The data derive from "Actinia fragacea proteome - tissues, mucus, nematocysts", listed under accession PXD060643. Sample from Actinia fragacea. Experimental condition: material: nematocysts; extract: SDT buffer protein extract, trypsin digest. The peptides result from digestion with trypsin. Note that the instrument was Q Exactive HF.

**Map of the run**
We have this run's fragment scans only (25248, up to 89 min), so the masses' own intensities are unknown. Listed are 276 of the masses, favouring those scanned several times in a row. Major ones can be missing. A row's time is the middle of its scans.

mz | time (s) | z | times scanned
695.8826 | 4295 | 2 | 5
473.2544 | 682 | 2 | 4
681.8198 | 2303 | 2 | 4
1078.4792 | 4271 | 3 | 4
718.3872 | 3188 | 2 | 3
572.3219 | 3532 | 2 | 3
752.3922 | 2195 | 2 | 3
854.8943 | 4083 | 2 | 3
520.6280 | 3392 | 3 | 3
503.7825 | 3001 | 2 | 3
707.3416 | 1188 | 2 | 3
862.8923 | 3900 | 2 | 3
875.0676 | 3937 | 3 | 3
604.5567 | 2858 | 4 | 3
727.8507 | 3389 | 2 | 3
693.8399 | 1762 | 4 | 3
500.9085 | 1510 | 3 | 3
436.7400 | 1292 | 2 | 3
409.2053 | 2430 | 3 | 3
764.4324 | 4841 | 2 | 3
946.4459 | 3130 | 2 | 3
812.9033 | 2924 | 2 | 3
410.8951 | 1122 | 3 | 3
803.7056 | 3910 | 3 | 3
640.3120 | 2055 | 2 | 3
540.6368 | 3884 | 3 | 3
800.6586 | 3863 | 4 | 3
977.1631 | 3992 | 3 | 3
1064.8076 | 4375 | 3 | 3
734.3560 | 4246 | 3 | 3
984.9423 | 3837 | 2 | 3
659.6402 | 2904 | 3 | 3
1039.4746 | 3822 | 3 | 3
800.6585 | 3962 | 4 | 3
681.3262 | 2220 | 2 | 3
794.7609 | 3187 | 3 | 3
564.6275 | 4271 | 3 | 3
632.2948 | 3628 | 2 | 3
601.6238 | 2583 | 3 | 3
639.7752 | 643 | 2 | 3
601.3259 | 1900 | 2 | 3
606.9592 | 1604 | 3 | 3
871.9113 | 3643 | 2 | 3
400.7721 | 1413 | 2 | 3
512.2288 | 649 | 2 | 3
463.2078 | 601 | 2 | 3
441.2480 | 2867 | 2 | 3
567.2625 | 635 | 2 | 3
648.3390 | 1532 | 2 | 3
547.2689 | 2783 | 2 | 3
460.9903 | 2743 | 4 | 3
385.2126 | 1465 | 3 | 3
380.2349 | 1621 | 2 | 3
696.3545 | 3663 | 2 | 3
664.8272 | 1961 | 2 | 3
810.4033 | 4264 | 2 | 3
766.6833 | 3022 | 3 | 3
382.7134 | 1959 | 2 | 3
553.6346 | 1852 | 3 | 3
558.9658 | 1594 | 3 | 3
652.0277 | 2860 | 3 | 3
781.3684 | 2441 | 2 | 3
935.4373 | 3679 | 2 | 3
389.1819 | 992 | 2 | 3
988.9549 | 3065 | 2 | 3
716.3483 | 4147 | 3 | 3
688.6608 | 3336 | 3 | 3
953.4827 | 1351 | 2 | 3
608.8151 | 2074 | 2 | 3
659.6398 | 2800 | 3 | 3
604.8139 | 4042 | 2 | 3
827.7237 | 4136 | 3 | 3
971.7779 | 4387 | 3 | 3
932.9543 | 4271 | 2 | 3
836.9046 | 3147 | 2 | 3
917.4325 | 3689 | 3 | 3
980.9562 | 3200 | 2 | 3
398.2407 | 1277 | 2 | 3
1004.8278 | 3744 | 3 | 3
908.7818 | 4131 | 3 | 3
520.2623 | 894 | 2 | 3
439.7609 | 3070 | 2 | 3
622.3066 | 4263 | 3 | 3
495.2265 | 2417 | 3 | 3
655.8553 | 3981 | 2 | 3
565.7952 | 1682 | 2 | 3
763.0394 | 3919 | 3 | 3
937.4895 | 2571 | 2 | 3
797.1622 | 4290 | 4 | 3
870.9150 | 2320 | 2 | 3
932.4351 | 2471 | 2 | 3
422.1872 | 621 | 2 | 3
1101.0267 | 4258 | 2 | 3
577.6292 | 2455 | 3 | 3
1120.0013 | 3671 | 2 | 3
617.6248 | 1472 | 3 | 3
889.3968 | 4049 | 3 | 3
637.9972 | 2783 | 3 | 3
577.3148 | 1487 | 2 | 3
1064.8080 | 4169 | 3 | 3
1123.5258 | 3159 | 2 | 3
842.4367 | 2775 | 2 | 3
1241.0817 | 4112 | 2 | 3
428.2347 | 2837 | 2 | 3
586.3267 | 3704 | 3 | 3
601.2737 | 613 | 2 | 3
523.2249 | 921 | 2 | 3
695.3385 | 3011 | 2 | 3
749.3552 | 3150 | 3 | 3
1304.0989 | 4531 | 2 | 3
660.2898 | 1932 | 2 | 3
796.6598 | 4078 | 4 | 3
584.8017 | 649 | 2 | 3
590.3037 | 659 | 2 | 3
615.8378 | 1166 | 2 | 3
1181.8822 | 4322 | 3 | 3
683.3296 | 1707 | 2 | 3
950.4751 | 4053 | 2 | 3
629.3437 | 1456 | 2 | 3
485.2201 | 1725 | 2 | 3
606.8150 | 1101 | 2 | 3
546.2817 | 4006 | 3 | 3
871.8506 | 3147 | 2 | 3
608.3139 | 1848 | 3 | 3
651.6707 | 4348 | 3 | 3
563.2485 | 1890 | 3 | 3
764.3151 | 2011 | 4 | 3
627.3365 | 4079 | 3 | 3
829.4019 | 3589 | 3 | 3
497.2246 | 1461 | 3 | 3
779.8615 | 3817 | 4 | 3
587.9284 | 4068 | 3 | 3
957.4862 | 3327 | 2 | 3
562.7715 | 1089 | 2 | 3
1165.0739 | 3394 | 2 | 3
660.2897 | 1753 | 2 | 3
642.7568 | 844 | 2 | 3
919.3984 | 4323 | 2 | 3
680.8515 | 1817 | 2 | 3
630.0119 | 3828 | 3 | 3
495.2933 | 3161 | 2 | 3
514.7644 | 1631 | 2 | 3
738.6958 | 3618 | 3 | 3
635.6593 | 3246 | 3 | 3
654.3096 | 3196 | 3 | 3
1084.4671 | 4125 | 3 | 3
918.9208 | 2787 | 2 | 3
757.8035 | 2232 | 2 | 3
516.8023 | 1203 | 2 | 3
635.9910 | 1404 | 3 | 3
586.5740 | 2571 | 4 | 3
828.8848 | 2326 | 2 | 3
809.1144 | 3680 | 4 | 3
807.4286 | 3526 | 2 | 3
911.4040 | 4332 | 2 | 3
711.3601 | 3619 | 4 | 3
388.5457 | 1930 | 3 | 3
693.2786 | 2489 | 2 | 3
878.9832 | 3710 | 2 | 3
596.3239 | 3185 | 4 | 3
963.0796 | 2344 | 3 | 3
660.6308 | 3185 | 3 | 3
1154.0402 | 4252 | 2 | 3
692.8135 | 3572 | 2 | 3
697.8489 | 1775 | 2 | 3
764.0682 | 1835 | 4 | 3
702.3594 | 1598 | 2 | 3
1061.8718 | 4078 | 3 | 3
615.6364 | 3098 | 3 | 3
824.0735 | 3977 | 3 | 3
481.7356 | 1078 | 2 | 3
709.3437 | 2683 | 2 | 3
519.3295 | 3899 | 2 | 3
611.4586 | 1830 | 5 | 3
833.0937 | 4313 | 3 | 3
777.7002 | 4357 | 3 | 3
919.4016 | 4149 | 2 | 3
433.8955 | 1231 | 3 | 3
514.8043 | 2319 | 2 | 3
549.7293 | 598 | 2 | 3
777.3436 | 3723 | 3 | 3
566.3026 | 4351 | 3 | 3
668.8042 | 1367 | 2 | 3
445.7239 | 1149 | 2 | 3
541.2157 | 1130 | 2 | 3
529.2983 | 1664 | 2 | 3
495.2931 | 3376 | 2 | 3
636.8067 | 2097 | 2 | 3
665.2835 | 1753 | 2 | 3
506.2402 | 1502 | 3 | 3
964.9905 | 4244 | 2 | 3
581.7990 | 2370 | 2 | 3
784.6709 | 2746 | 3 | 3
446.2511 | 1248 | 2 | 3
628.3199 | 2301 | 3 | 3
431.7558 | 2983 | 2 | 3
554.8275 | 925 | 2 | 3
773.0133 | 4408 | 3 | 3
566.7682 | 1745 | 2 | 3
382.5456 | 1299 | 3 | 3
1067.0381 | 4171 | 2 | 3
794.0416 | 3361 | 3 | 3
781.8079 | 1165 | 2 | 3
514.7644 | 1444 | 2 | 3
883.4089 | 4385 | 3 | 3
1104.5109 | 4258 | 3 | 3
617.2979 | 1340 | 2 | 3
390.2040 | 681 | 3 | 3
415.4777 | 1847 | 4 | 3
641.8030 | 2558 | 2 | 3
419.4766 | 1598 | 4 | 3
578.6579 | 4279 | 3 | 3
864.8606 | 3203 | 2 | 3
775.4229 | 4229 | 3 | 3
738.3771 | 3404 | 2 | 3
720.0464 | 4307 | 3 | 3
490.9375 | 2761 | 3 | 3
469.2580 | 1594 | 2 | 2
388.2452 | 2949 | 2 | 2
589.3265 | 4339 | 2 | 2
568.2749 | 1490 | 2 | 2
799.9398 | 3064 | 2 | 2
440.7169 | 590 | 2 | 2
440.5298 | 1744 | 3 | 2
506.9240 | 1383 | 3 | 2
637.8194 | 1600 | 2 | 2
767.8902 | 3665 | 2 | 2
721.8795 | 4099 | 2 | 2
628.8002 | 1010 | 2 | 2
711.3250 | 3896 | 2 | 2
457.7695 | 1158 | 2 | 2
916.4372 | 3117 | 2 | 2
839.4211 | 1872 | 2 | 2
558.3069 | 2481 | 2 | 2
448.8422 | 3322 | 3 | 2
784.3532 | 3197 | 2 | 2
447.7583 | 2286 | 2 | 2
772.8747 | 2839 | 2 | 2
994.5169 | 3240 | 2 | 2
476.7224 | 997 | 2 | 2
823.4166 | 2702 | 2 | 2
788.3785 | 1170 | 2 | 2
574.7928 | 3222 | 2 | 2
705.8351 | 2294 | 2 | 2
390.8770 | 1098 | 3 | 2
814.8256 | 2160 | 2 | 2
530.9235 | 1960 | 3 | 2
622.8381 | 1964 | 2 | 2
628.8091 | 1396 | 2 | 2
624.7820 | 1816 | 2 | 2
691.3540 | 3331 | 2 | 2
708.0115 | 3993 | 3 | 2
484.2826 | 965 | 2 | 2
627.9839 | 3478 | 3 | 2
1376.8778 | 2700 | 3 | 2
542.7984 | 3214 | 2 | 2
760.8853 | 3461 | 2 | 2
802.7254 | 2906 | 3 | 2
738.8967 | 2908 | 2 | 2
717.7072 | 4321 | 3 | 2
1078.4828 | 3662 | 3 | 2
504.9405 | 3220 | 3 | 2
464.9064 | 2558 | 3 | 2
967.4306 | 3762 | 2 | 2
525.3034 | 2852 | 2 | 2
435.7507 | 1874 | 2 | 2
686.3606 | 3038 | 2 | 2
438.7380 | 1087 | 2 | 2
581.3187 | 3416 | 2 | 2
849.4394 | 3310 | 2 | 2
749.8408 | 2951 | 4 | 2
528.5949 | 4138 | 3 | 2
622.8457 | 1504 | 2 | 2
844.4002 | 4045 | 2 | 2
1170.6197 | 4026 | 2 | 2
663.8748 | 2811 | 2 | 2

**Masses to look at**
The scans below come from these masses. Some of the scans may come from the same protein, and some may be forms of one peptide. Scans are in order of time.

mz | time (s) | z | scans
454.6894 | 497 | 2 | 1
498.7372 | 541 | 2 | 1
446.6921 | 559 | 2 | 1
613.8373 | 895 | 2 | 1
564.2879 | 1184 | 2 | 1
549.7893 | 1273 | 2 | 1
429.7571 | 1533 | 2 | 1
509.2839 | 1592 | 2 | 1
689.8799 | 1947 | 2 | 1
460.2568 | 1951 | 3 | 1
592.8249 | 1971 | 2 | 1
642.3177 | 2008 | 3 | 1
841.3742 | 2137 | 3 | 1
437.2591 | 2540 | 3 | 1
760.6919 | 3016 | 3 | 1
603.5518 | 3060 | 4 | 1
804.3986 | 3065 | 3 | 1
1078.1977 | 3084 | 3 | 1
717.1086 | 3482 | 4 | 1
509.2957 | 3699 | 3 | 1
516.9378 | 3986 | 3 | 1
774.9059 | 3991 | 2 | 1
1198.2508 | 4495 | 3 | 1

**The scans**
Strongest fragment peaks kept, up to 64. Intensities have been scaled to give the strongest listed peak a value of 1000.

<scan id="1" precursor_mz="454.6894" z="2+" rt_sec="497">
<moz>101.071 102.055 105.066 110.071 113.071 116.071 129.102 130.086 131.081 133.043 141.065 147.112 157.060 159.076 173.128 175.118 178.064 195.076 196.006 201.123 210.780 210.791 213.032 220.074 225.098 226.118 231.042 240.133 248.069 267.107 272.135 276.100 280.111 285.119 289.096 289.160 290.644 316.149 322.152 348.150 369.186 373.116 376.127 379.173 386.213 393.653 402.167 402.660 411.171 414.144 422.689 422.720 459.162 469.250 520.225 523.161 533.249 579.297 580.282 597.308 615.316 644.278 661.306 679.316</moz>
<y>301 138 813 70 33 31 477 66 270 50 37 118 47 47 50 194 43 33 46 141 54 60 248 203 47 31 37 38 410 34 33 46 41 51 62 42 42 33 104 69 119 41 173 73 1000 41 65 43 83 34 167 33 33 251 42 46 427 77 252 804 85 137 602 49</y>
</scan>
Candidate peptides:
  SC(cam)QM(ox)PNR, secure
Source protein: Ankyrin-3-like (LOC116290152, A0A6P8H994, Actinia tenebrosa)
Peak identities:
ion	m/z
imm. Q	101.071
imm. C(cam)	133.043
y1+	175.118
a2+	220.074
b2+	248.069
y2-NH3+	272.135
y2+	289.160
y3-NH3+	369.186
b3+	376.127
y6-CH4SO++	379.173
y3+	386.213
y6-NH3++	402.660
y6++	411.171
p-CH4SO++	422.689
b4-CH4SO+	459.162
y4-CH4SO+	469.250
b4+	523.161
y4+	533.249
y5-CH4SO+	597.308
y5-NH3+	644.278
y5+	661.306

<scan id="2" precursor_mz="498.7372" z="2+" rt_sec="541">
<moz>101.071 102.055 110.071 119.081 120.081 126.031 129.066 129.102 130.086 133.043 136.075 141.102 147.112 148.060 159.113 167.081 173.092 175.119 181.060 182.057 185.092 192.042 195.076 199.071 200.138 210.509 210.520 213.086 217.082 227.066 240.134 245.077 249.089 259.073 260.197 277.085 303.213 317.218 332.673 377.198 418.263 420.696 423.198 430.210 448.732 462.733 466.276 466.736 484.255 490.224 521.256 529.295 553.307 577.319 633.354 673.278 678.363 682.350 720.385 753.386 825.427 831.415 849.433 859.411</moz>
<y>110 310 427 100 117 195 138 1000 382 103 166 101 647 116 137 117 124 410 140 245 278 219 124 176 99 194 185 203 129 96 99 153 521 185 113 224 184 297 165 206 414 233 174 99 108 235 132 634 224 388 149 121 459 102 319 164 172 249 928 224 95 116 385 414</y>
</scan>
Candidate peptides:
  M(ox)ESSQTGIK, secure
Source protein: Ankyrin-3-like (LOC116290152, A0A6P8H994, Actinia tenebrosa)
Peak identities:
ion	m/z
imm. Q	101.071
imm. E	102.055
y1-H2O+	129.102
y1-NH3+	130.086
y1+	147.112
b2-CH4SO+	213.086
a2+	249.089
b2-H2O+	259.073
y2+	260.197
b2+	277.085
y3+	317.218
y4+	418.263
p-CH4SO++	466.736
p-NH3++	490.224
y5-NH3+	529.295
y6+	633.354
b7-CH4SO+	673.278
y7+	720.385
y8-H2O+	831.415
y8+	849.433

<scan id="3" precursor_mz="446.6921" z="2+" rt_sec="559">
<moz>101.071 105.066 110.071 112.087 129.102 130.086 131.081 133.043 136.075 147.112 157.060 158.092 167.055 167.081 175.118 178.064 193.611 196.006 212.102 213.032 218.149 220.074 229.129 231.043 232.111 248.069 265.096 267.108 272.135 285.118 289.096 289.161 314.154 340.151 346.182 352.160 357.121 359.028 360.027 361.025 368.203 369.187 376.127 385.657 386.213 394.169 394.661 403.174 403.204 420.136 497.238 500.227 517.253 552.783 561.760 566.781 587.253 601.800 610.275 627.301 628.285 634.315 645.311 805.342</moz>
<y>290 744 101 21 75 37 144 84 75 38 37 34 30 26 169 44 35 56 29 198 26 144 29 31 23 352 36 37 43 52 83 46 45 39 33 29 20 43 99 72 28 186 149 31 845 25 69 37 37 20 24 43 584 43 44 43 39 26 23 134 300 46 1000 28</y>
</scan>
Relative to scan 1, the neutral mass is about 15.99 Da lighter. Shared peaks include that scan's b2+, b3+, y1+, y2+ and y3+. Shifted by that mass, divided by the ion's charge: scan 1's y4+ to 517.253, y5+ to 645.311, y6++ to 403.174.
Candidate peptides:
  SC(cam)QMPNR, secure
Source protein: Ankyrin-3-like (LOC116290152, A0A6P8H994, Actinia tenebrosa)
Peak identities:
ion	m/z
imm. Q	101.071
imm. R-NH3	112.087
imm. C(cam)	133.043
y1-NH3+	158.092
y1+	175.118
int(PN)	212.102
a2+	220.074
b2+	248.069
y2-NH3+	272.135
int(C(cam)Q)	289.096
y2+	289.161
y3-H2O+	368.203
y3-NH3+	369.187
b3+	376.127
y3+	386.213
y6-NH3++	394.661
y6++	403.174
int(C(cam)QM)	420.136
y4-NH3+	500.227
y4+	517.253
y5-NH3+	628.285
y5+	645.311
y6+	805.342

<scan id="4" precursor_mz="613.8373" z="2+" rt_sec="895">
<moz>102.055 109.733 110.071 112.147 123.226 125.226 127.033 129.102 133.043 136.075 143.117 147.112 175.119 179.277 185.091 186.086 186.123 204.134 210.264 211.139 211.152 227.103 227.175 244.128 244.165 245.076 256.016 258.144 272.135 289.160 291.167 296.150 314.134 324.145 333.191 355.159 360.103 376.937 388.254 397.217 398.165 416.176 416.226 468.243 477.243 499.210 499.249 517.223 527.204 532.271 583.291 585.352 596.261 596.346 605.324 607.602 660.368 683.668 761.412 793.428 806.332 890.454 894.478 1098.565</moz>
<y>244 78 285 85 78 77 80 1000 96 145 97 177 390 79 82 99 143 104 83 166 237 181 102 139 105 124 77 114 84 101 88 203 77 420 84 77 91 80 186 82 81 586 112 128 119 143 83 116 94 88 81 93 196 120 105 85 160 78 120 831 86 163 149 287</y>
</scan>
Candidate peptides:
  KGFTPLHEAAR, secure
Source protein: Ankyrin-3-like (LOC116290152, A0A6P8H994, Actinia tenebrosa)
Peak identities:
ion	m/z
imm. E	102.055
imm. H	110.071
y1+	175.119
b2+	186.123
b3+	333.191
y7++	397.217
b4-H2O+	416.226
int(PLHE)	477.243
y5+	583.291
p-NH3++	605.324
y7+	793.428
y8+	894.478
y10+	1098.565

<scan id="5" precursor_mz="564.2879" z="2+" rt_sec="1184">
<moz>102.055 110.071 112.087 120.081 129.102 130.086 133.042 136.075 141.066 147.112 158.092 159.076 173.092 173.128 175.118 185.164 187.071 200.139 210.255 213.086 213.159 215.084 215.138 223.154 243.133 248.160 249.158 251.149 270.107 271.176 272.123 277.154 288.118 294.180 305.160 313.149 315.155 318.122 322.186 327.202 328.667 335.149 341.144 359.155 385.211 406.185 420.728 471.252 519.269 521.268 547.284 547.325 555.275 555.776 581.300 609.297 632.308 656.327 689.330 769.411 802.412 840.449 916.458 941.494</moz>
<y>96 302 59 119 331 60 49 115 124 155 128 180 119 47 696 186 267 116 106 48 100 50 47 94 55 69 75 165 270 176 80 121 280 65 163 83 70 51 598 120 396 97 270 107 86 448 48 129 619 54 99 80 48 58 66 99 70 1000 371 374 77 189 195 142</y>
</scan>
Candidate peptides:
  GETALHIAC(cam)R, secure
Source protein: Ankyrin-3-like (LOC116290152, A0A6P8H994, Actinia tenebrosa)
Peak identities:
ion	m/z
imm. E	102.055
imm. H	110.071
imm. R-NH3	112.087
imm. C(cam)	133.042
y1-NH3+	158.092
a2+	159.076
int(TA)	173.092
y1+	175.118
b2+	187.071
int(LH-CO)	223.154
int(LH)	251.149
b3-H2O+	270.107
b3+	288.118
y2-NH3+	318.122
int(ALH)	322.186
y5++	328.667
y2+	335.149
b4-H2O+	341.144
b4+	359.155
y6++	385.211
y3+	406.185
y7++	420.728
y8++	471.252
y4+	519.269
p-H2O++	555.275
p-H2O++ isotope	555.776
a6+	581.300
b6+	609.297
y5+	656.327
y6+	769.411
y7+	840.449
y8+	941.494

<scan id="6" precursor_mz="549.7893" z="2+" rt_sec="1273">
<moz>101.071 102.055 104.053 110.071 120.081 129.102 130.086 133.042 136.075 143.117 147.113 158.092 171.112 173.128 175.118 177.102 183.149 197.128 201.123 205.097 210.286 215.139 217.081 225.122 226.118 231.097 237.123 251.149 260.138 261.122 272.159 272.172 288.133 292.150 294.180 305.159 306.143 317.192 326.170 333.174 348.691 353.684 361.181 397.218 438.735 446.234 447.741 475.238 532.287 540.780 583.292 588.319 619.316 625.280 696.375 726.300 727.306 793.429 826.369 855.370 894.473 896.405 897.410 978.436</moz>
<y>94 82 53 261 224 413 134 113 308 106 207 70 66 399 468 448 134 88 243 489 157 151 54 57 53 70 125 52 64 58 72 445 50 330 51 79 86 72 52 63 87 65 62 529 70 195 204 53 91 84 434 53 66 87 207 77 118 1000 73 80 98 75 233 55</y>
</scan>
Compared with scan 4, the neutral mass is about 128.10 Da lighter. Shared peaks include that scan's y1+, y5+, y7+, y7++ and y8+. Moved by the same mass: scan 4's b3+ to 205.097 (b2+ here).
Candidate peptides:
  GFTPLHEAAR, secure
Source protein: Ankyrin-3-like (LOC116290152, A0A6P8H994, Actinia tenebrosa)
Peak identities:
ion	m/z
imm. E	102.055
imm. H	110.071
imm. F	120.081
y1-NH3+	158.092
y1+	175.118
a2+	177.102
b2+	205.097
int(LH)	251.149
b3-H2O+	288.133
y5++	292.150
b3+	306.143
y3+	317.192
y6++	348.691
y7++	397.218
y8-H2O++	438.735
y4+	446.234
y8++	447.741
p-H2O++	540.780
y5+	583.292
int(PLHEAA)	619.316
y6+	696.375
y7+	793.429
y8+	894.473

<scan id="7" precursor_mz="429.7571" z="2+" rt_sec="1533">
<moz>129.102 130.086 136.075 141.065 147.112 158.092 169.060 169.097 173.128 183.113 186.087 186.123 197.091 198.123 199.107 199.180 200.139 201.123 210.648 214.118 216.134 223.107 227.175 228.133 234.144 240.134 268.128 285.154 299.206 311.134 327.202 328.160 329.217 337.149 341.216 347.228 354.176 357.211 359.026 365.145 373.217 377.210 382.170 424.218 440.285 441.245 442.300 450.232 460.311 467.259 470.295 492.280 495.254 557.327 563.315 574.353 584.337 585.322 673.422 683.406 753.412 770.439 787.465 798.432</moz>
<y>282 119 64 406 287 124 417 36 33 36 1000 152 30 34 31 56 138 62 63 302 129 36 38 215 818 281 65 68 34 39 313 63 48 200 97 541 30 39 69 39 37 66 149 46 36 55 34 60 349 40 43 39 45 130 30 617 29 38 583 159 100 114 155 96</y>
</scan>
Candidate peptides:
  ANVNILSK, secure
Source protein: Ankyrin-3-like (LOC116290152, A0A6P8H994, Actinia tenebrosa)
Peak identities:
ion	m/z
y1-H2O+	129.102
y1-NH3+	130.086
y1+	147.112
a2+	158.092
b2-NH3+	169.060
int(LS-CO)	173.128
int(LS-H2O)	183.113
b2+	186.087
int(NV-CO)	186.123
int(IL-CO)	199.180
int(NI-CO)	200.139
int(LS)	201.123
int(NV)	214.118
y2-H2O+	216.134
int(IL)	227.175
int(NI)	228.133
y2+	234.144
b3-NH3+	268.128
b3+	285.154
int(VNI)	327.202
int(NVN)	328.160
y3-H2O+	329.217
int(NIL)	341.216
y3+	347.228
b4-NH3+	382.170
int(VNIL)	440.285
int(NVNI)	441.245
y4-H2O+	442.300
y4+	460.311
b5-NH3+	495.254
y5-NH3+	557.327
y5+	574.353
y6+	673.422
y7-NH3+	770.439
y7+	787.465

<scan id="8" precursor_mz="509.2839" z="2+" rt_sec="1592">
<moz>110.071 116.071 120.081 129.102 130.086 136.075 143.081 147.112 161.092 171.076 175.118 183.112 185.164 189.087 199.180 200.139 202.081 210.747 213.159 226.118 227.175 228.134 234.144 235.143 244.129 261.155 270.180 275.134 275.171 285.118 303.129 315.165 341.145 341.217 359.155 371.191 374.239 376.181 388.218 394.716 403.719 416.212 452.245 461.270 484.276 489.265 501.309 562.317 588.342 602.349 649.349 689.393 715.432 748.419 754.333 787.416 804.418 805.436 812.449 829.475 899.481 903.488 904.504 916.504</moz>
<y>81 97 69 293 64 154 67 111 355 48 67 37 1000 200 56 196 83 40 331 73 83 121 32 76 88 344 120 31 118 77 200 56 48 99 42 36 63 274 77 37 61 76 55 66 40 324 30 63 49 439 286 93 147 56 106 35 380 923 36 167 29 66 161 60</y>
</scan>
Candidate peptides:
  TSNILIDNK, secure
Source protein: Ankyrin-3-like (LOC116290152, A0A6P8H994, Actinia tenebrosa)
Peak identities:
ion	m/z
y1-H2O+	129.102
y1-NH3+	130.086
y1+	147.112
a2+	161.092
b2-H2O+	171.076
b2+	189.087
y2-NH3+	244.129
y2+	261.155
a3+	275.134
b3-H2O+	285.118
b3+	303.129
int(SNI)	315.165
int(NIL)	341.217
y3-NH3+	359.155
y3+	376.181
a4+	388.218
b4+	416.212
y4+	489.265
y5+	602.349
y6+	715.432
y7-NH3+	812.449
y7+	829.475
y8-NH3+	899.481
y8+	916.504
Probably co-isolated: IVGVSTSVGAK, charge 2, m/z 509.30; its peaks: b2+ 213.159, b3+ 270.180, y3+ 275.171, y4+ 374.239, y5+ 461.270, y6+ 562.317, y7+ 649.349, y8+ 748.419, y9+ 805.436, y10+ 904.504

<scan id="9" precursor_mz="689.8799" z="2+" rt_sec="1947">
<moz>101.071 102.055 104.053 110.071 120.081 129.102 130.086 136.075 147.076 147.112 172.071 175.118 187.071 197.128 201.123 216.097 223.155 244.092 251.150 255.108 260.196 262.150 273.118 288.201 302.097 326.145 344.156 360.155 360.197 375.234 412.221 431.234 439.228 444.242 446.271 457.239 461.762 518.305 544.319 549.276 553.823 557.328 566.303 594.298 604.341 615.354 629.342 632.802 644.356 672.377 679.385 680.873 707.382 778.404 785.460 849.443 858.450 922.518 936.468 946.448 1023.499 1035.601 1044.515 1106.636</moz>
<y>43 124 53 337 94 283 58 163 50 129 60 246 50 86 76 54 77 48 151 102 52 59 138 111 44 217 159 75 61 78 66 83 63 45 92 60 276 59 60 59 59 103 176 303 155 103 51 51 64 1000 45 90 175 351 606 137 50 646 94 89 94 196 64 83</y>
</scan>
Candidate peptides:
  GNTALHIGALAGQR, secure
Source protein: Ankyrin-3-like (LOC116290152, A0A6P8H994, Actinia tenebrosa)
Peak identities:
ion	m/z
imm. Q	101.071
imm. H	110.071
b2+	172.071
y1+	175.118
int(NT)	216.097
int(LH-CO)	223.155
int(LH)	251.150
b3-H2O+	255.108
b3+	273.118
b4-H2O+	326.145
b4+	344.156
y3+	360.197
y4+	431.234
b5-H2O+	439.228
b5+	457.239
y9++	461.762
y10++	518.305
y5+	544.319
y11++	553.823
a6+	566.303
b6+	594.298
y12++	604.341
y6+	615.354
y7+	672.377
a7+	679.385
p-H2O++	680.873
b7+	707.382
y8+	785.460
y9+	922.518
y10+	1035.601
y11+	1106.636

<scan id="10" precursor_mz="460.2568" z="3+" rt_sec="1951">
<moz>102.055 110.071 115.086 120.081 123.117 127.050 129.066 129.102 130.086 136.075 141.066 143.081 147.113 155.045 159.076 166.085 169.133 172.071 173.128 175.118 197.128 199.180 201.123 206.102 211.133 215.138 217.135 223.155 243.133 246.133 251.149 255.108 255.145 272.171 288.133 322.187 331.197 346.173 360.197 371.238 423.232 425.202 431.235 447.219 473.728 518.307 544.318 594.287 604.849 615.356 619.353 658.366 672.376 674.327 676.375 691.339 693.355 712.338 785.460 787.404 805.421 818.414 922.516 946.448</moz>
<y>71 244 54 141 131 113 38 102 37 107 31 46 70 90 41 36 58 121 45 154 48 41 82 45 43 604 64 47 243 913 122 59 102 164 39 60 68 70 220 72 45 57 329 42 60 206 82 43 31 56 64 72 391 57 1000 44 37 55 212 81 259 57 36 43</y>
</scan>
Same neutral mass as scan 9, in a different charge state and at about the same time. Shared peaks include scan 9's y3+, y4+, y5+, y6+, y7+, y8+, y9+ and y10++.
Candidate peptides:
  GNTALHIGALAGQR, secure
Source protein: Ankyrin-3-like (LOC116290152, A0A6P8H994, Actinia tenebrosa)
Peak identities:
ion	m/z
imm. H	110.071
b2-NH3+	155.045
b2+	172.071
y1+	175.118
b3-H2O+	255.108
int(ALH)	322.187
y3+	360.197
int(TALH)	423.232
y4+	431.235
y10++	518.307
y5+	544.318
y6+	615.356
y7+	672.376
y8+	785.460
b9-NH3+	818.414
y9+	922.516

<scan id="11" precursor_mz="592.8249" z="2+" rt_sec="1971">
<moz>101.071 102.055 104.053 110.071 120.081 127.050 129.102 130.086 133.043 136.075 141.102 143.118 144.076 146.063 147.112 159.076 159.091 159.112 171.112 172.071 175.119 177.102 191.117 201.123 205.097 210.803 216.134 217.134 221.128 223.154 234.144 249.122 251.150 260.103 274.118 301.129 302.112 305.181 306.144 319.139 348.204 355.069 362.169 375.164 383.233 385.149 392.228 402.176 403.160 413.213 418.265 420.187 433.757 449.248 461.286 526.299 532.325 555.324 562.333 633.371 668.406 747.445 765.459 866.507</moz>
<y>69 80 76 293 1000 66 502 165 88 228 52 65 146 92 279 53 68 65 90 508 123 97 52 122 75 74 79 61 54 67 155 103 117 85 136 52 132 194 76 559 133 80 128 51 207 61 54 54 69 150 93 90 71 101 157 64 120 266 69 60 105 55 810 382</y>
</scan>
Candidate peptides:
  NGFTPLHIASK, secure
Source protein: Ankyrin-3-like (LOC116290152, A0A6P8H994, Actinia tenebrosa)
Peak identities:
ion	m/z
imm. H	110.071
imm. F	120.081
y1-H2O+	129.102
y1-NH3+	130.086
a2+	144.076
y1+	147.112
int(AS)	159.076
b2+	172.071
int(GF-CO)	177.102
int(GF)	205.097
y2-H2O+	216.134
int(FT-CO)	221.128
int(LH-CO)	223.154
y2+	234.144
int(FT)	249.122
int(LH)	251.150
b3-H2O+	301.129
b3-NH3+	302.112
y3+	305.181
int(GFT)	306.144
b3+	319.139
int(PLH)	348.204
y7++	383.233
b4-H2O+	402.176
b4-NH3+	403.160
y4+	418.265
b4+	420.187
y8++	433.757
int(TPLH)	449.248
int(PLHI)	461.286
int(PLHIA)	532.325
y5+	555.324
y6+	668.406
y7-H2O+	747.445
y7+	765.459
y8+	866.507

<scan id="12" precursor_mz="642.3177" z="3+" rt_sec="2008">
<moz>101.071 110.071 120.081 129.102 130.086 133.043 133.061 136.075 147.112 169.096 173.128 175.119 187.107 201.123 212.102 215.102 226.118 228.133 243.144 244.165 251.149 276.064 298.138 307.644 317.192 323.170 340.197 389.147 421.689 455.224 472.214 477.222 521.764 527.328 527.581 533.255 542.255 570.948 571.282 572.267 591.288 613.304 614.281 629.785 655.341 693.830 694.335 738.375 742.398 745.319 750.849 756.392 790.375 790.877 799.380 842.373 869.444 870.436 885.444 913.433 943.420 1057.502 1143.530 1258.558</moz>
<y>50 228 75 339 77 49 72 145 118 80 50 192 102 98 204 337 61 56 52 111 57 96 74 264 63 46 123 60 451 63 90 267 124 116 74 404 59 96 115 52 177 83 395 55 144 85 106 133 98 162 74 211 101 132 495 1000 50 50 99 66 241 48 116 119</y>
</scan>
Candidate peptides:
  VDIPNKDSLTPMHC(cam)AAR, secure
Source protein: Ankyrin-3-like (LOC116290152, A0A6P8H994, Actinia tenebrosa)
Peak identities:
ion	m/z
imm. H	110.071
imm. C(cam)	133.043
int(SL-CO)	173.128
y1+	175.119
a2+	187.107
int(SL)	201.123
int(PN)	212.102
b2+	215.102
int(NK)	243.144
y5++	307.644
y3+	317.192
int(PNK)	340.197
y7++	421.689
int(PNKD)	455.224
y8++	472.214
y4+	477.222
y14+++	533.255
int(PNKDS)	542.255
y15+++	570.948
y15+++ isotope	571.282
y10++	572.267
y5+	614.281
y11++	629.785
int(PNKDSL)	655.341
y12++	693.830
y12++ isotope	694.335
y6+	745.319
y13++	750.849
y14-H2O++	790.375
y14-H2O++ isotope	790.877
y14++	799.380
y7+	842.373
y16++	913.433
y8+	943.420
y10+	1143.530
y11+	1258.558

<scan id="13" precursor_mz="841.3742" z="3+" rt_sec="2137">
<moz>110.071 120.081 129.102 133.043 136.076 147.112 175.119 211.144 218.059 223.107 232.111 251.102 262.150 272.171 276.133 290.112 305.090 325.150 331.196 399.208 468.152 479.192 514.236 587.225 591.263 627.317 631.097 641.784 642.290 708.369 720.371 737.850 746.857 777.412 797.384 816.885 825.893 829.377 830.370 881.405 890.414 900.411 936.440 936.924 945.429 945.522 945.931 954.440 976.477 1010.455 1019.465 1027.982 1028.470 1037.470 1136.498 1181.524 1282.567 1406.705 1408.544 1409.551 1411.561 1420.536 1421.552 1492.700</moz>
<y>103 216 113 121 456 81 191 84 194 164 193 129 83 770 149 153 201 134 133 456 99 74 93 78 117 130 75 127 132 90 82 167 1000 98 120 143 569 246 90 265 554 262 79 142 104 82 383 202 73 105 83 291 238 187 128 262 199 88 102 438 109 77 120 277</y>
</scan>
Candidate peptides:
  YSGC(cam)FQEGTPLTGSHASDLDHSR, secure
Source protein: Ankyrin-3-like (LOC116290152, A0A6P8H994, Actinia tenebrosa)
Peak identities:
ion	m/z
imm. H	110.071
imm. F	120.081
imm. C(cam)	133.043
imm. Y	136.076
y1+	175.119
int(PL)	211.144
int(GC(cam))	218.059
a2+	223.107
b2+	251.102
y2+	262.150
int(FQ)	276.133
b3-H2O+	290.112
int(SGC(cam))	305.090
y3+	399.208
b4+	468.152
y4+	514.236
y11++	591.263
y5+	627.317
y12++	641.784
y12++ isotope	642.290
y14-H2O++	737.850
y14++	746.857
y15++	797.384
y16-H2O++	816.885
y16++	825.893
y7+	829.377
y17-H2O++	881.405
y17++	890.414
y8+	900.411
y18-H2O++	945.429
y18-NH3++	945.931
y18++	954.440
y9-H2O+	1019.465
y19++	1027.982
y9+	1037.470
y21++	1136.498
y11+	1181.524
y12+	1282.567
y14+	1492.700

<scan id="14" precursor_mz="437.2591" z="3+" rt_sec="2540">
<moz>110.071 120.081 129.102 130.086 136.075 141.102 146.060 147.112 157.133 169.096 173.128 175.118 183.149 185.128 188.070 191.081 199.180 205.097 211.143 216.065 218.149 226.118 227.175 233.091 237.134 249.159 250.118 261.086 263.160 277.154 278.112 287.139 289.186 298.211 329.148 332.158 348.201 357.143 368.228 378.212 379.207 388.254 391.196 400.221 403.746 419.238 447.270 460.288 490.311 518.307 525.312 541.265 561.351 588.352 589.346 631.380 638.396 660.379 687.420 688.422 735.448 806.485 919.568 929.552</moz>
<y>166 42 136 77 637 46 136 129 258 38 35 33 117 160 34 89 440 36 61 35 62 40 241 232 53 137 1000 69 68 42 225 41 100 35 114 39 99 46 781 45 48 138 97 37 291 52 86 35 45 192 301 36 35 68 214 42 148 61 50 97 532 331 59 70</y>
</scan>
Candidate peptides:
  NYIIAPLHVAAK, secure
Source protein: Ankyrin-3-like (LOC116290152, A0A6P8H994, Actinia tenebrosa)
Peak identities:
ion	m/z
imm. H	110.071
y1-H2O+	129.102
y1-NH3+	130.086
imm. Y	136.075
int(AP-CO)	141.102
y1+	147.112
int(IA-CO)	157.133
int(AP)	169.096
int(PL-CO)	183.149
int(IA)	185.128
int(II-CO)	199.180
int(PL)	211.143
y2+	218.149
int(II)	227.175
int(HV)	237.134
int(YI-CO)	249.159
a2+	250.118
b2-NH3+	261.086
y5++	263.160
int(YI)	277.154
b2+	278.112
y3+	289.186
int(IIA)	298.211
int(PLH)	348.201
y7++	368.228
int(HVAA)	379.207
y4+	388.254
b3+	391.196
y8++	403.746
int(APLH)	419.238
int(PLHV)	447.270
y9++	460.288
int(PLHVA)	518.307
y5+	525.312
int(PLHVAA)	589.346
y6+	638.396
y7+	735.448
y8+	806.485
y9+	919.568

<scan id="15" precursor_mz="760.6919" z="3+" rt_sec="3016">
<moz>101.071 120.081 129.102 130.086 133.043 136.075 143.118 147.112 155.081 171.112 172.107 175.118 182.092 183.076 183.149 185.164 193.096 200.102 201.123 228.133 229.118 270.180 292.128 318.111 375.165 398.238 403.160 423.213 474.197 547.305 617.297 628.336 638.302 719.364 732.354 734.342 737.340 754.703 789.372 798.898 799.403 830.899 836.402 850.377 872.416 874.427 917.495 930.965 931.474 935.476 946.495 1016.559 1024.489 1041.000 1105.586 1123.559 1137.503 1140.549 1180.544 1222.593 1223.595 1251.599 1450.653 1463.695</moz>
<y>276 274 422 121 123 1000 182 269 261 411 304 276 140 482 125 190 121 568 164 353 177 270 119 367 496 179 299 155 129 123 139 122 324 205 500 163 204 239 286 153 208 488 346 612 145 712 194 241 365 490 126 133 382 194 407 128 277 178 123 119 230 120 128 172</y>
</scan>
Candidate peptides:
  AQN(deam)GFTPLYM(ox)AAQEGHSDVVK, favoured
Source protein: Ankyrin-3-like (LOC116290152, A0A6P8H994, Actinia tenebrosa), if the peptide is right
Peak identities:
ion	m/z
imm. Q	101.071
imm. F	120.081
y1-H2O+	129.102
y1-NH3+	130.086
imm. Y	136.075
y1+	147.112
a2+	172.107
b2-H2O+	182.092
b2-NH3+	183.076
b2+	200.102
y5+	547.305
y15-CH4SO++	798.898
y15-CH4SO++ isotope	799.403
y15++	830.899
y16-H2O++	872.416
y11+	1140.549
y12-CH4SO+	1223.595
y13+	1450.653

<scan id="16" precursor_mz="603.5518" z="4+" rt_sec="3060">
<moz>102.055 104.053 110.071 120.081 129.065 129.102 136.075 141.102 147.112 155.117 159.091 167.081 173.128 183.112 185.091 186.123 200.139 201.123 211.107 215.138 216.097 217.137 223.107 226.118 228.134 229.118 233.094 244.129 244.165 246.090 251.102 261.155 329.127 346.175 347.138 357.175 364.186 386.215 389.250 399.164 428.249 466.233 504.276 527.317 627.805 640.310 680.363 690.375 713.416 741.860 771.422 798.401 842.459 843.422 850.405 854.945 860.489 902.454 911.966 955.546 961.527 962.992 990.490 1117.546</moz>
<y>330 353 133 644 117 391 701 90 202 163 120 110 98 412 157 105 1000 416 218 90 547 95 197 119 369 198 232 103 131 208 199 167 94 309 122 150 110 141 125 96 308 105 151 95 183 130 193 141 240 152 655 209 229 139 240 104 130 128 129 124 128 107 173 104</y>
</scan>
Candidate peptides:
  NLEMTNLLLDHGASPDSVDKNK, secure
Source protein: Ankyrin-3-like (LOC116290152, A0A6P8H994, Actinia tenebrosa)
Peak identities:
ion	m/z
imm. E	102.055
imm. M	104.053
imm. H	110.071
y1-H2O+	129.102
y1+	147.112
a2+	200.139
b2-NH3+	211.107
int(GAS)	216.097
b2+	228.134
y2-NH3+	244.129
y2+	261.155
int(MTN-H2O)	329.127
int(MTN)	347.138
b3+	357.175
y3+	389.250
y4+	504.276
y12++	627.805
y6+	690.375
y14++	741.860
y15++	798.401
y16++	854.945
y8+	902.454
y17++	911.966
y11+	1117.546
Probably co-isolated: YSLAPVADELK, charge 2, m/z 603.32; its peaks: b2+ 251.102, b3+ 364.186, y7+ 771.422, y8+ 842.459, y9+ 955.546

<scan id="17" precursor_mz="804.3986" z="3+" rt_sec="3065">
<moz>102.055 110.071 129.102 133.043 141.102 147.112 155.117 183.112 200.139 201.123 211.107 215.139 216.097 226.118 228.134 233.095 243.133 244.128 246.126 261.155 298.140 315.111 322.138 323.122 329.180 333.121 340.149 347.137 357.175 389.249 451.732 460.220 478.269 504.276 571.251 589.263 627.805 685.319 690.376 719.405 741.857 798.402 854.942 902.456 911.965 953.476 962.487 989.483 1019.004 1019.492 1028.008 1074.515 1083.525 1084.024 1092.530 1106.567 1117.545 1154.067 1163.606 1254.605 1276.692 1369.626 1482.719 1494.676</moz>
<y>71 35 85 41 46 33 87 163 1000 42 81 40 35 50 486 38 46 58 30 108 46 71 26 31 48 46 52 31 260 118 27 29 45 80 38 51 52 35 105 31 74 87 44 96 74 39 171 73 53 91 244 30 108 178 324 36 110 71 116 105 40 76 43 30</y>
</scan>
Same neutral mass as scan 16, at another charge and at about the same time. Shared peaks include that scan's y6+, y8+, y11+, y12++, y14++, y15++, y16++ and y17++.
Candidate peptides:
  NLEMTNLLLDHGASPDSVDKNK, secure
Source protein: Ankyrin-3-like (LOC116290152, A0A6P8H994, Actinia tenebrosa)
Peak identities:
ion	m/z
imm. E	102.055
imm. H	110.071
y1-H2O+	129.102
y1+	147.112
a2+	200.139
b2-NH3+	211.107
int(LE-CO)	215.139
int(TN)	216.097
b2+	228.134
int(MT)	233.095
int(LE)	243.133
y2-NH3+	244.128
y2+	261.155
a3+	329.180
b3-NH3+	340.149
int(MTN)	347.137
b3+	357.175
y3+	389.249
y8++	451.732
int(MTNL)	460.220
y4+	504.276
b5-H2O+	571.251
b5+	589.263
y12++	627.805
y13++	685.319
y6+	690.376
y14++	741.857
y15++	798.402
y16++	854.942
y8+	902.456
y17++	911.965
y18-H2O++	953.476
y18++	962.487
y9+	989.483
y19-H2O++	1019.004
y19-NH3++	1019.492
y19++	1028.008
y20-H2O++	1083.525
y20-NH3++	1084.024
y20++	1092.530
y11+	1117.545
y12+	1254.605
y13+	1369.626
y14+	1482.719

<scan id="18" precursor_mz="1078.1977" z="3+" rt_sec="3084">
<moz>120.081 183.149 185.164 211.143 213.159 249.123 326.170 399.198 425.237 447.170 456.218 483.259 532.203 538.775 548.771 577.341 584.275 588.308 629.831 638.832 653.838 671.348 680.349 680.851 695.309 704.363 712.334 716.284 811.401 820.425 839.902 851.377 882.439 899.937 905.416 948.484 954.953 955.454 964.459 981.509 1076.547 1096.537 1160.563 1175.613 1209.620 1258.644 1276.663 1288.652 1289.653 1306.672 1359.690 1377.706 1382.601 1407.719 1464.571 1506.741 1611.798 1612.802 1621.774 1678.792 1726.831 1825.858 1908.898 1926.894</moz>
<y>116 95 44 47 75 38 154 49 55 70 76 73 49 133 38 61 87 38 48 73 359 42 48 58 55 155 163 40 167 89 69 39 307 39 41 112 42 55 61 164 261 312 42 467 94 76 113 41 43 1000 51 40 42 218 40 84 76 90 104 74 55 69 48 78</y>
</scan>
Candidate peptides:
  VLLNHGGEQQVTTEDGFTPIDVAVQQGHDK, secure
Source protein: Ankyrin-3-like (LOC116290152, A0A6P8H994, Actinia tenebrosa)
Peak identities:
ion	m/z
imm. F	120.081
int(PI-CO)	183.149
a2+	185.164
int(PI)	211.143
b2+	213.159
int(FT)	249.123
int(PID)	326.170
y3+	399.198
int(PIDV)	425.237
int(TTED)	447.170
y4+	456.218
b10++	538.775
y10++	548.771
b5+	577.341
y5+	584.275
b11++	588.308
b12-H2O++	629.831
b12++	638.832
y12++	653.838
b13-H2O++	680.349
b13-NH3++	680.851
y6-NH3+	695.309
y13++	704.363
y6+	712.334
y7+	811.401
b8+	820.425
b16++	839.902
y8+	882.439
b9+	948.484
b18-H2O++	954.953
b18-NH3++	955.454
y9+	981.509
b10+	1076.547
y10+	1096.537
b11+	1175.613
y11+	1209.620
b12-H2O+	1258.644
b12+	1276.663
y12-H2O+	1288.652
y12-NH3+	1289.653
y12+	1306.672
b13-H2O+	1359.690
b13+	1377.706
y13+	1407.719
b14+	1506.741
y15+	1611.798
y15+ isotope	1612.802
b15+	1621.774
b16+	1678.792
y16+	1726.831
b17+	1825.858
b18-H2O+	1908.898
b18+	1926.894

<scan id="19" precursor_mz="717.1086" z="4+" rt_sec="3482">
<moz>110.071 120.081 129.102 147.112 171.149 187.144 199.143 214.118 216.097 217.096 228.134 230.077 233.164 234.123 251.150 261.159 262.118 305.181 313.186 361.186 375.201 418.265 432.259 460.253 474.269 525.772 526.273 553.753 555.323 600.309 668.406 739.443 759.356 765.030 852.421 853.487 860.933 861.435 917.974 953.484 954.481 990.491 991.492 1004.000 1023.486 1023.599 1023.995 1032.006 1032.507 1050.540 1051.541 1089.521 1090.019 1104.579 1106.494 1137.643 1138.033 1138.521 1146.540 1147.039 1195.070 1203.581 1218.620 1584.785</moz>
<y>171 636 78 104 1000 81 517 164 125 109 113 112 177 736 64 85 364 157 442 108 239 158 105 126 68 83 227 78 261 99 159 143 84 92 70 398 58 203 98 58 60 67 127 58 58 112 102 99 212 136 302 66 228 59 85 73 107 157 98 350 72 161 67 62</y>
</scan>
Candidate peptides:
  VVNFLNDGGDIHTC(cam)NANGLNALHLSAK with an M+1 precursor, probable
  VVNFLNDGGDIHTC(cam)N(deam)ANGLNALHLSAK, outside chance
Source protein: Ankyrin-3-like (LOC116290152, A0A6P8H994, Actinia tenebrosa)
Peak identities, assuming the first:
ion	m/z
imm. H	110.071
imm. F	120.081
y1-H2O+	129.102
y1+	147.112
a2+	171.149
b2+	199.143
int(VN)	214.118
int(LN)	228.134
int(ND)	230.077
int(FL-CO)	233.164
int(NF-CO)	234.123
int(IH)	251.150
int(FL)	261.159
int(NF)	262.118
y3+	305.181
b3+	313.186
int(VNF)	361.186
int(NFL)	375.201
y4+	418.265
a4+	432.259
b4+	460.253
int(VNFL)	474.269
y5+	555.323
y6+	668.406
y7+	739.443
y16-NH3++	852.421
y8+	853.487
y16++	860.933
y16++ isotope	861.435
y20-NH3++	1023.486
y10+	1023.599
y20-NH3++ isotope	1023.995
y20++	1032.006
y20++ isotope	1032.507
y21++	1089.521
y21++ isotope	1090.019
y11+	1137.643
y22-NH3++	1138.033
y22++	1146.540
b22-NH3++	1147.039

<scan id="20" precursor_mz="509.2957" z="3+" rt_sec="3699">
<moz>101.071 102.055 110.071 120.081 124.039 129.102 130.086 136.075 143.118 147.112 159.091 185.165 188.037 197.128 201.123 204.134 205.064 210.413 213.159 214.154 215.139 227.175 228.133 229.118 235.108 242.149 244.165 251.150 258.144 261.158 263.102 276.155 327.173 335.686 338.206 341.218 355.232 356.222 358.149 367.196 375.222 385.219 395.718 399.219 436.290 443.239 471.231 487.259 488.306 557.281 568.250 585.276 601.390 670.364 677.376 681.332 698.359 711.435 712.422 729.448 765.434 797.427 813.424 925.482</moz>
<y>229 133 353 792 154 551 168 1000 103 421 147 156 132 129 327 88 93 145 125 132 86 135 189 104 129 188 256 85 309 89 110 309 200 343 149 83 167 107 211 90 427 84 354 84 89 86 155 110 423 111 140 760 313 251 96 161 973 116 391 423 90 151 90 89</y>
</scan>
Candidate peptides:
  YGHLNIVQILVEK, secure
Source protein: Ankyrin-3-like (LOC116290152, A0A6P8H994, Actinia tenebrosa)
Peak identities:
ion	m/z
imm. Q	101.071
imm. E	102.055
imm. H	110.071
y1-H2O+	129.102
y1-NH3+	130.086
imm. Y	136.075
y1+	147.112
int(IV-CO)	185.165
int(VE-CO)	201.123
int(IV)	213.159
int(QI-CO)	214.154
int(IL)	227.175
int(LN)	228.133
int(VE)	229.118
int(QI)	242.149
int(HL)	251.150
y2-H2O+	258.144
y2+	276.155
int(LNI)	341.218
int(QIL)	355.232
y6-H2O++	356.222
b3+	358.149
y3+	375.222
b7++	399.219
a4+	443.239
b4+	471.231
y4+	488.306
a5+	557.281
b5-NH3+	568.250
b5+	585.276
y5+	601.390
a6+	670.364
b6-NH3+	681.332
b6+	698.359
y6-H2O+	711.435
y6-NH3+	712.422
y6+	729.448
b7+	797.427
b8+	925.482

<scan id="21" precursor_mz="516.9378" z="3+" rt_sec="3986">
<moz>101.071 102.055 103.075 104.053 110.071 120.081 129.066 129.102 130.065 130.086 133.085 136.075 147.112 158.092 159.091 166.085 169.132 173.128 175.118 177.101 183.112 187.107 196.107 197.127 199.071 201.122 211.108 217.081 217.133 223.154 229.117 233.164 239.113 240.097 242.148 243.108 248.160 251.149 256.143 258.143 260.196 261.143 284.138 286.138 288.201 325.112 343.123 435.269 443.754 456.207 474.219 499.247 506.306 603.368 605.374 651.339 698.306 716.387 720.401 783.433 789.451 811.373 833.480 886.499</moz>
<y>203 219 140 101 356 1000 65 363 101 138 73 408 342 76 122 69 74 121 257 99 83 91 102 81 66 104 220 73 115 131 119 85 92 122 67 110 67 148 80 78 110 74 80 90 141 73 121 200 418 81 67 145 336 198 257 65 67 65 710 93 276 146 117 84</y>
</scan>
Candidate peptides:
  ESSGLNQIDVAFLR, secure
Source protein: Ankyrin-3-like (LOC116290152, A0A6P8H994, Actinia tenebrosa)
Peak identities:
ion	m/z
imm. Q	101.071
a1+	102.055
imm. F	120.081
y1-NH3+	158.092
y1+	175.118
b2-H2O+	199.071
b2+	217.081
int(SGL)	258.143
int(DVA)	286.138
y2+	288.201
b4-H2O+	343.123
y3+	435.269
b5-H2O+	456.207
b5+	474.219
y4+	506.306
y5+	605.374
b7-H2O+	698.306
y6+	720.401
y7+	833.480

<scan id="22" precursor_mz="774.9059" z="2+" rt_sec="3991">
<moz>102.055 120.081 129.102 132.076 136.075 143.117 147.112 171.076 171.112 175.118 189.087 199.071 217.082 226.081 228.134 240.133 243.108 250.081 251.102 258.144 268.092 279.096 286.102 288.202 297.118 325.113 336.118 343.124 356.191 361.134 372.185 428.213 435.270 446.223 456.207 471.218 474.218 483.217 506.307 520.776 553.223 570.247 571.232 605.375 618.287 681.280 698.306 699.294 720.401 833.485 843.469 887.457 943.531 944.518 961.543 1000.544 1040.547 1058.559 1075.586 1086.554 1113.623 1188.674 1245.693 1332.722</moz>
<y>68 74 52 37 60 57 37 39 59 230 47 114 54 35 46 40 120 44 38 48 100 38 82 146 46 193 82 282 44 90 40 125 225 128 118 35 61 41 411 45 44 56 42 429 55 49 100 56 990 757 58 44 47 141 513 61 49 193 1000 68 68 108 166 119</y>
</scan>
Same neutral mass as scan 21, in a different charge state and at about the same time. The peaks in common include scan 21's b5+, y1+, y2+, y3+, y4+, y5+, y6+ and y7+.
Candidate peptides:
  ESSGLNQIDVAFLR, secure
Source protein: Ankyrin-3-like (LOC116290152, A0A6P8H994, Actinia tenebrosa)
Peak identities:
ion	m/z
a1+	102.055
imm. F	120.081
int(GL-CO)	143.117
int(GL)	171.112
y1+	175.118
a2+	189.087
b2-H2O+	199.071
b2+	217.082
int(LN)	228.134
int(SGL-H2O)	240.133
int(NQ)	243.108
int(SGL)	258.144
b3-H2O+	286.102
y2+	288.202
b4-H2O+	343.124
int(LNQ)	356.191
b4+	361.134
int(SGLN)	372.185
y3+	435.270
a5+	446.223
b5-H2O+	456.207
int(NQID)	471.218
b5+	474.218
y4+	506.307
b6-H2O+	570.247
b6-NH3+	571.232
y5+	605.375
b7-H2O+	698.306
b7-NH3+	699.294
y6+	720.401
y7+	833.485
y8-H2O+	943.531
y8-NH3+	944.518
y8+	961.543
y9-NH3+	1058.559
y9+	1075.586
y10+	1188.674
y11+	1245.693
y12+	1332.722

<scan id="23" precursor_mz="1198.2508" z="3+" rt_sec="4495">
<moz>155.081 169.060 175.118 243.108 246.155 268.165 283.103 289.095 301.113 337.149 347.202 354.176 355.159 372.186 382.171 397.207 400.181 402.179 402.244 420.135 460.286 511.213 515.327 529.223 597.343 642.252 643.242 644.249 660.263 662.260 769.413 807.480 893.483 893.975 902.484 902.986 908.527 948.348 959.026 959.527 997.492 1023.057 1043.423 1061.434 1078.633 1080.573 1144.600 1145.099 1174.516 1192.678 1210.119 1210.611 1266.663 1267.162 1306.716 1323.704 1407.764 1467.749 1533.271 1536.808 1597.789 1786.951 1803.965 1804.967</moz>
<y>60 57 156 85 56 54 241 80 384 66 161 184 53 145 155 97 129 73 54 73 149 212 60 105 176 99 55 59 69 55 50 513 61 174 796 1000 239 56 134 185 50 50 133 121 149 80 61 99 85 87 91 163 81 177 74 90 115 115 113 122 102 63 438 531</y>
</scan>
Candidate peptides:
  EGNVEMC(cam)QLLMENGALPGIETNNGLTPLHLTAR, probable
Source protein: Ankyrin-3-like (LOC116290152, A0A6P8H994, Actinia tenebrosa)
Peak identities:
ion	m/z
int(PG)	155.081
b2-H2O+	169.060
y1+	175.118
int(NGA)	243.108
y2+	246.155
int(LPG)	268.165
b3-H2O+	283.103
int(C(cam)Q)	289.095
b3+	301.113
y3+	347.202
a4+	372.186
b4-H2O+	382.171
int(PGIE)	397.207
b4+	400.181
int(C(cam)QL)	402.179
int(MC(cam)Q)	420.135
y4+	460.286
b5-H2O+	511.213
b5+	529.223
y5+	597.343
b6-H2O+	642.252
b6-NH3+	643.242
b6+	660.263
y7+	807.480
y17-H2O++	893.483
y17-NH3++	893.975
y17++	902.484
y17++ isotope	902.986
y8+	908.527
b8+	948.348
y18++	959.026
y18++ isotope	959.527
y20++	1023.057
b9-H2O+	1043.423
b9+	1061.434
y10+	1078.633
y22++	1144.600
y22++ isotope	1145.099
b10+	1174.516
y11+	1192.678
y23++	1210.119
y23++ isotope	1210.611
y24++	1266.663
y24++ isotope	1267.162
y12+	1306.716
y13+	1407.764
y14+	1536.808
y17-NH3+	1786.951
y17+	1803.965
y17+ isotope	1804.967

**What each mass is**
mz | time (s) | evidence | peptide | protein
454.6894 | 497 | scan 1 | SC(cam)QM(ox)PNR | Ankyrin-3-like (A0A6P8H994)
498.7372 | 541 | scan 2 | M(ox)ESSQTGIK | Ankyrin-3-like (A0A6P8H994)
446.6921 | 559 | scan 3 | SC(cam)QMPNR | Ankyrin-3-like (A0A6P8H994)
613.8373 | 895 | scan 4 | KGFTPLHEAAR | Ankyrin-3-like (A0A6P8H994)
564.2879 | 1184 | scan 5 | GETALHIAC(cam)R | Ankyrin-3-like (A0A6P8H994)
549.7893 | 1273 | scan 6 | GFTPLHEAAR | Ankyrin-3-like (A0A6P8H994)
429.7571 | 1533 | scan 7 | ANVNILSK | Ankyrin-3-like (A0A6P8H994)
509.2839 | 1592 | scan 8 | TSNILIDNK | Ankyrin-3-like (A0A6P8H994)
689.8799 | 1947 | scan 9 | GNTALHIGALAGQR | Ankyrin-3-like (A0A6P8H994)
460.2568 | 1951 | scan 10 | GNTALHIGALAGQR | Ankyrin-3-like (A0A6P8H994)
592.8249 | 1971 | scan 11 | NGFTPLHIASK | Ankyrin-3-like (A0A6P8H994)
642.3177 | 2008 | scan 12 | VDIPNKDSLTPMHC(cam)AAR | Ankyrin-3-like (A0A6P8H994)
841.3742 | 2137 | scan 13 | YSGC(cam)FQEGTPLTGSHASDLDHSR | Ankyrin-3-like (A0A6P8H994)
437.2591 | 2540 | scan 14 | NYIIAPLHVAAK | Ankyrin-3-like (A0A6P8H994)
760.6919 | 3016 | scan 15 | AQN(deam)GFTPLYM(ox)AAQEGHSDVVK (uncertain) | Ankyrin-3-like (A0A6P8H994), if the peptide is right
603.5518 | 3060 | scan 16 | NLEMTNLLLDHGASPDSVDKNK | Ankyrin-3-like (A0A6P8H994)
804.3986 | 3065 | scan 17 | NLEMTNLLLDHGASPDSVDKNK | Ankyrin-3-like (A0A6P8H994)
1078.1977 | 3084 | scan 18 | VLLNHGGEQQVTTEDGFTPIDVAVQQGHDK | Ankyrin-3-like (A0A6P8H994)
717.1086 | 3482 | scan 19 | VVNFLNDGGDIHTC(cam)NANGLNALHLSAK with an M+1 precursor | Ankyrin-3-like (A0A6P8H994)
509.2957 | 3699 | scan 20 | YGHLNIVQILVEK | Ankyrin-3-like (A0A6P8H994)
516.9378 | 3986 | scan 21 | ESSGLNQIDVAFLR | Ankyrin-3-like (A0A6P8H994)
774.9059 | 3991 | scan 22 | ESSGLNQIDVAFLR | Ankyrin-3-like (A0A6P8H994)
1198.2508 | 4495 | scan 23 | EGNVEMC(cam)QLLMENGALPGIETNNGLTPLHLTAR | Ankyrin-3-like (A0A6P8H994)

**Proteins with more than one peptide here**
- Scans 1, 2, 3, 4, 5, 6, 7, 8, 9, 10, 11, 12, 13, 14, 16, 17, 18, 19, 20, 21, 22 and 23: 18 peptides of Ankyrin-3-like (LOC116290152, A0A6P8H994, Actinia tenebrosa). These scans cover residues 5-18, 28-54, 78-91, 129-158, 236-260, 264-280, 319-327, 436-445, 481-502, 526-544, 600-610, 644-676, 883-905, 969-977 and 984-990 of its 1627 residues. Scan 15 may belong here too.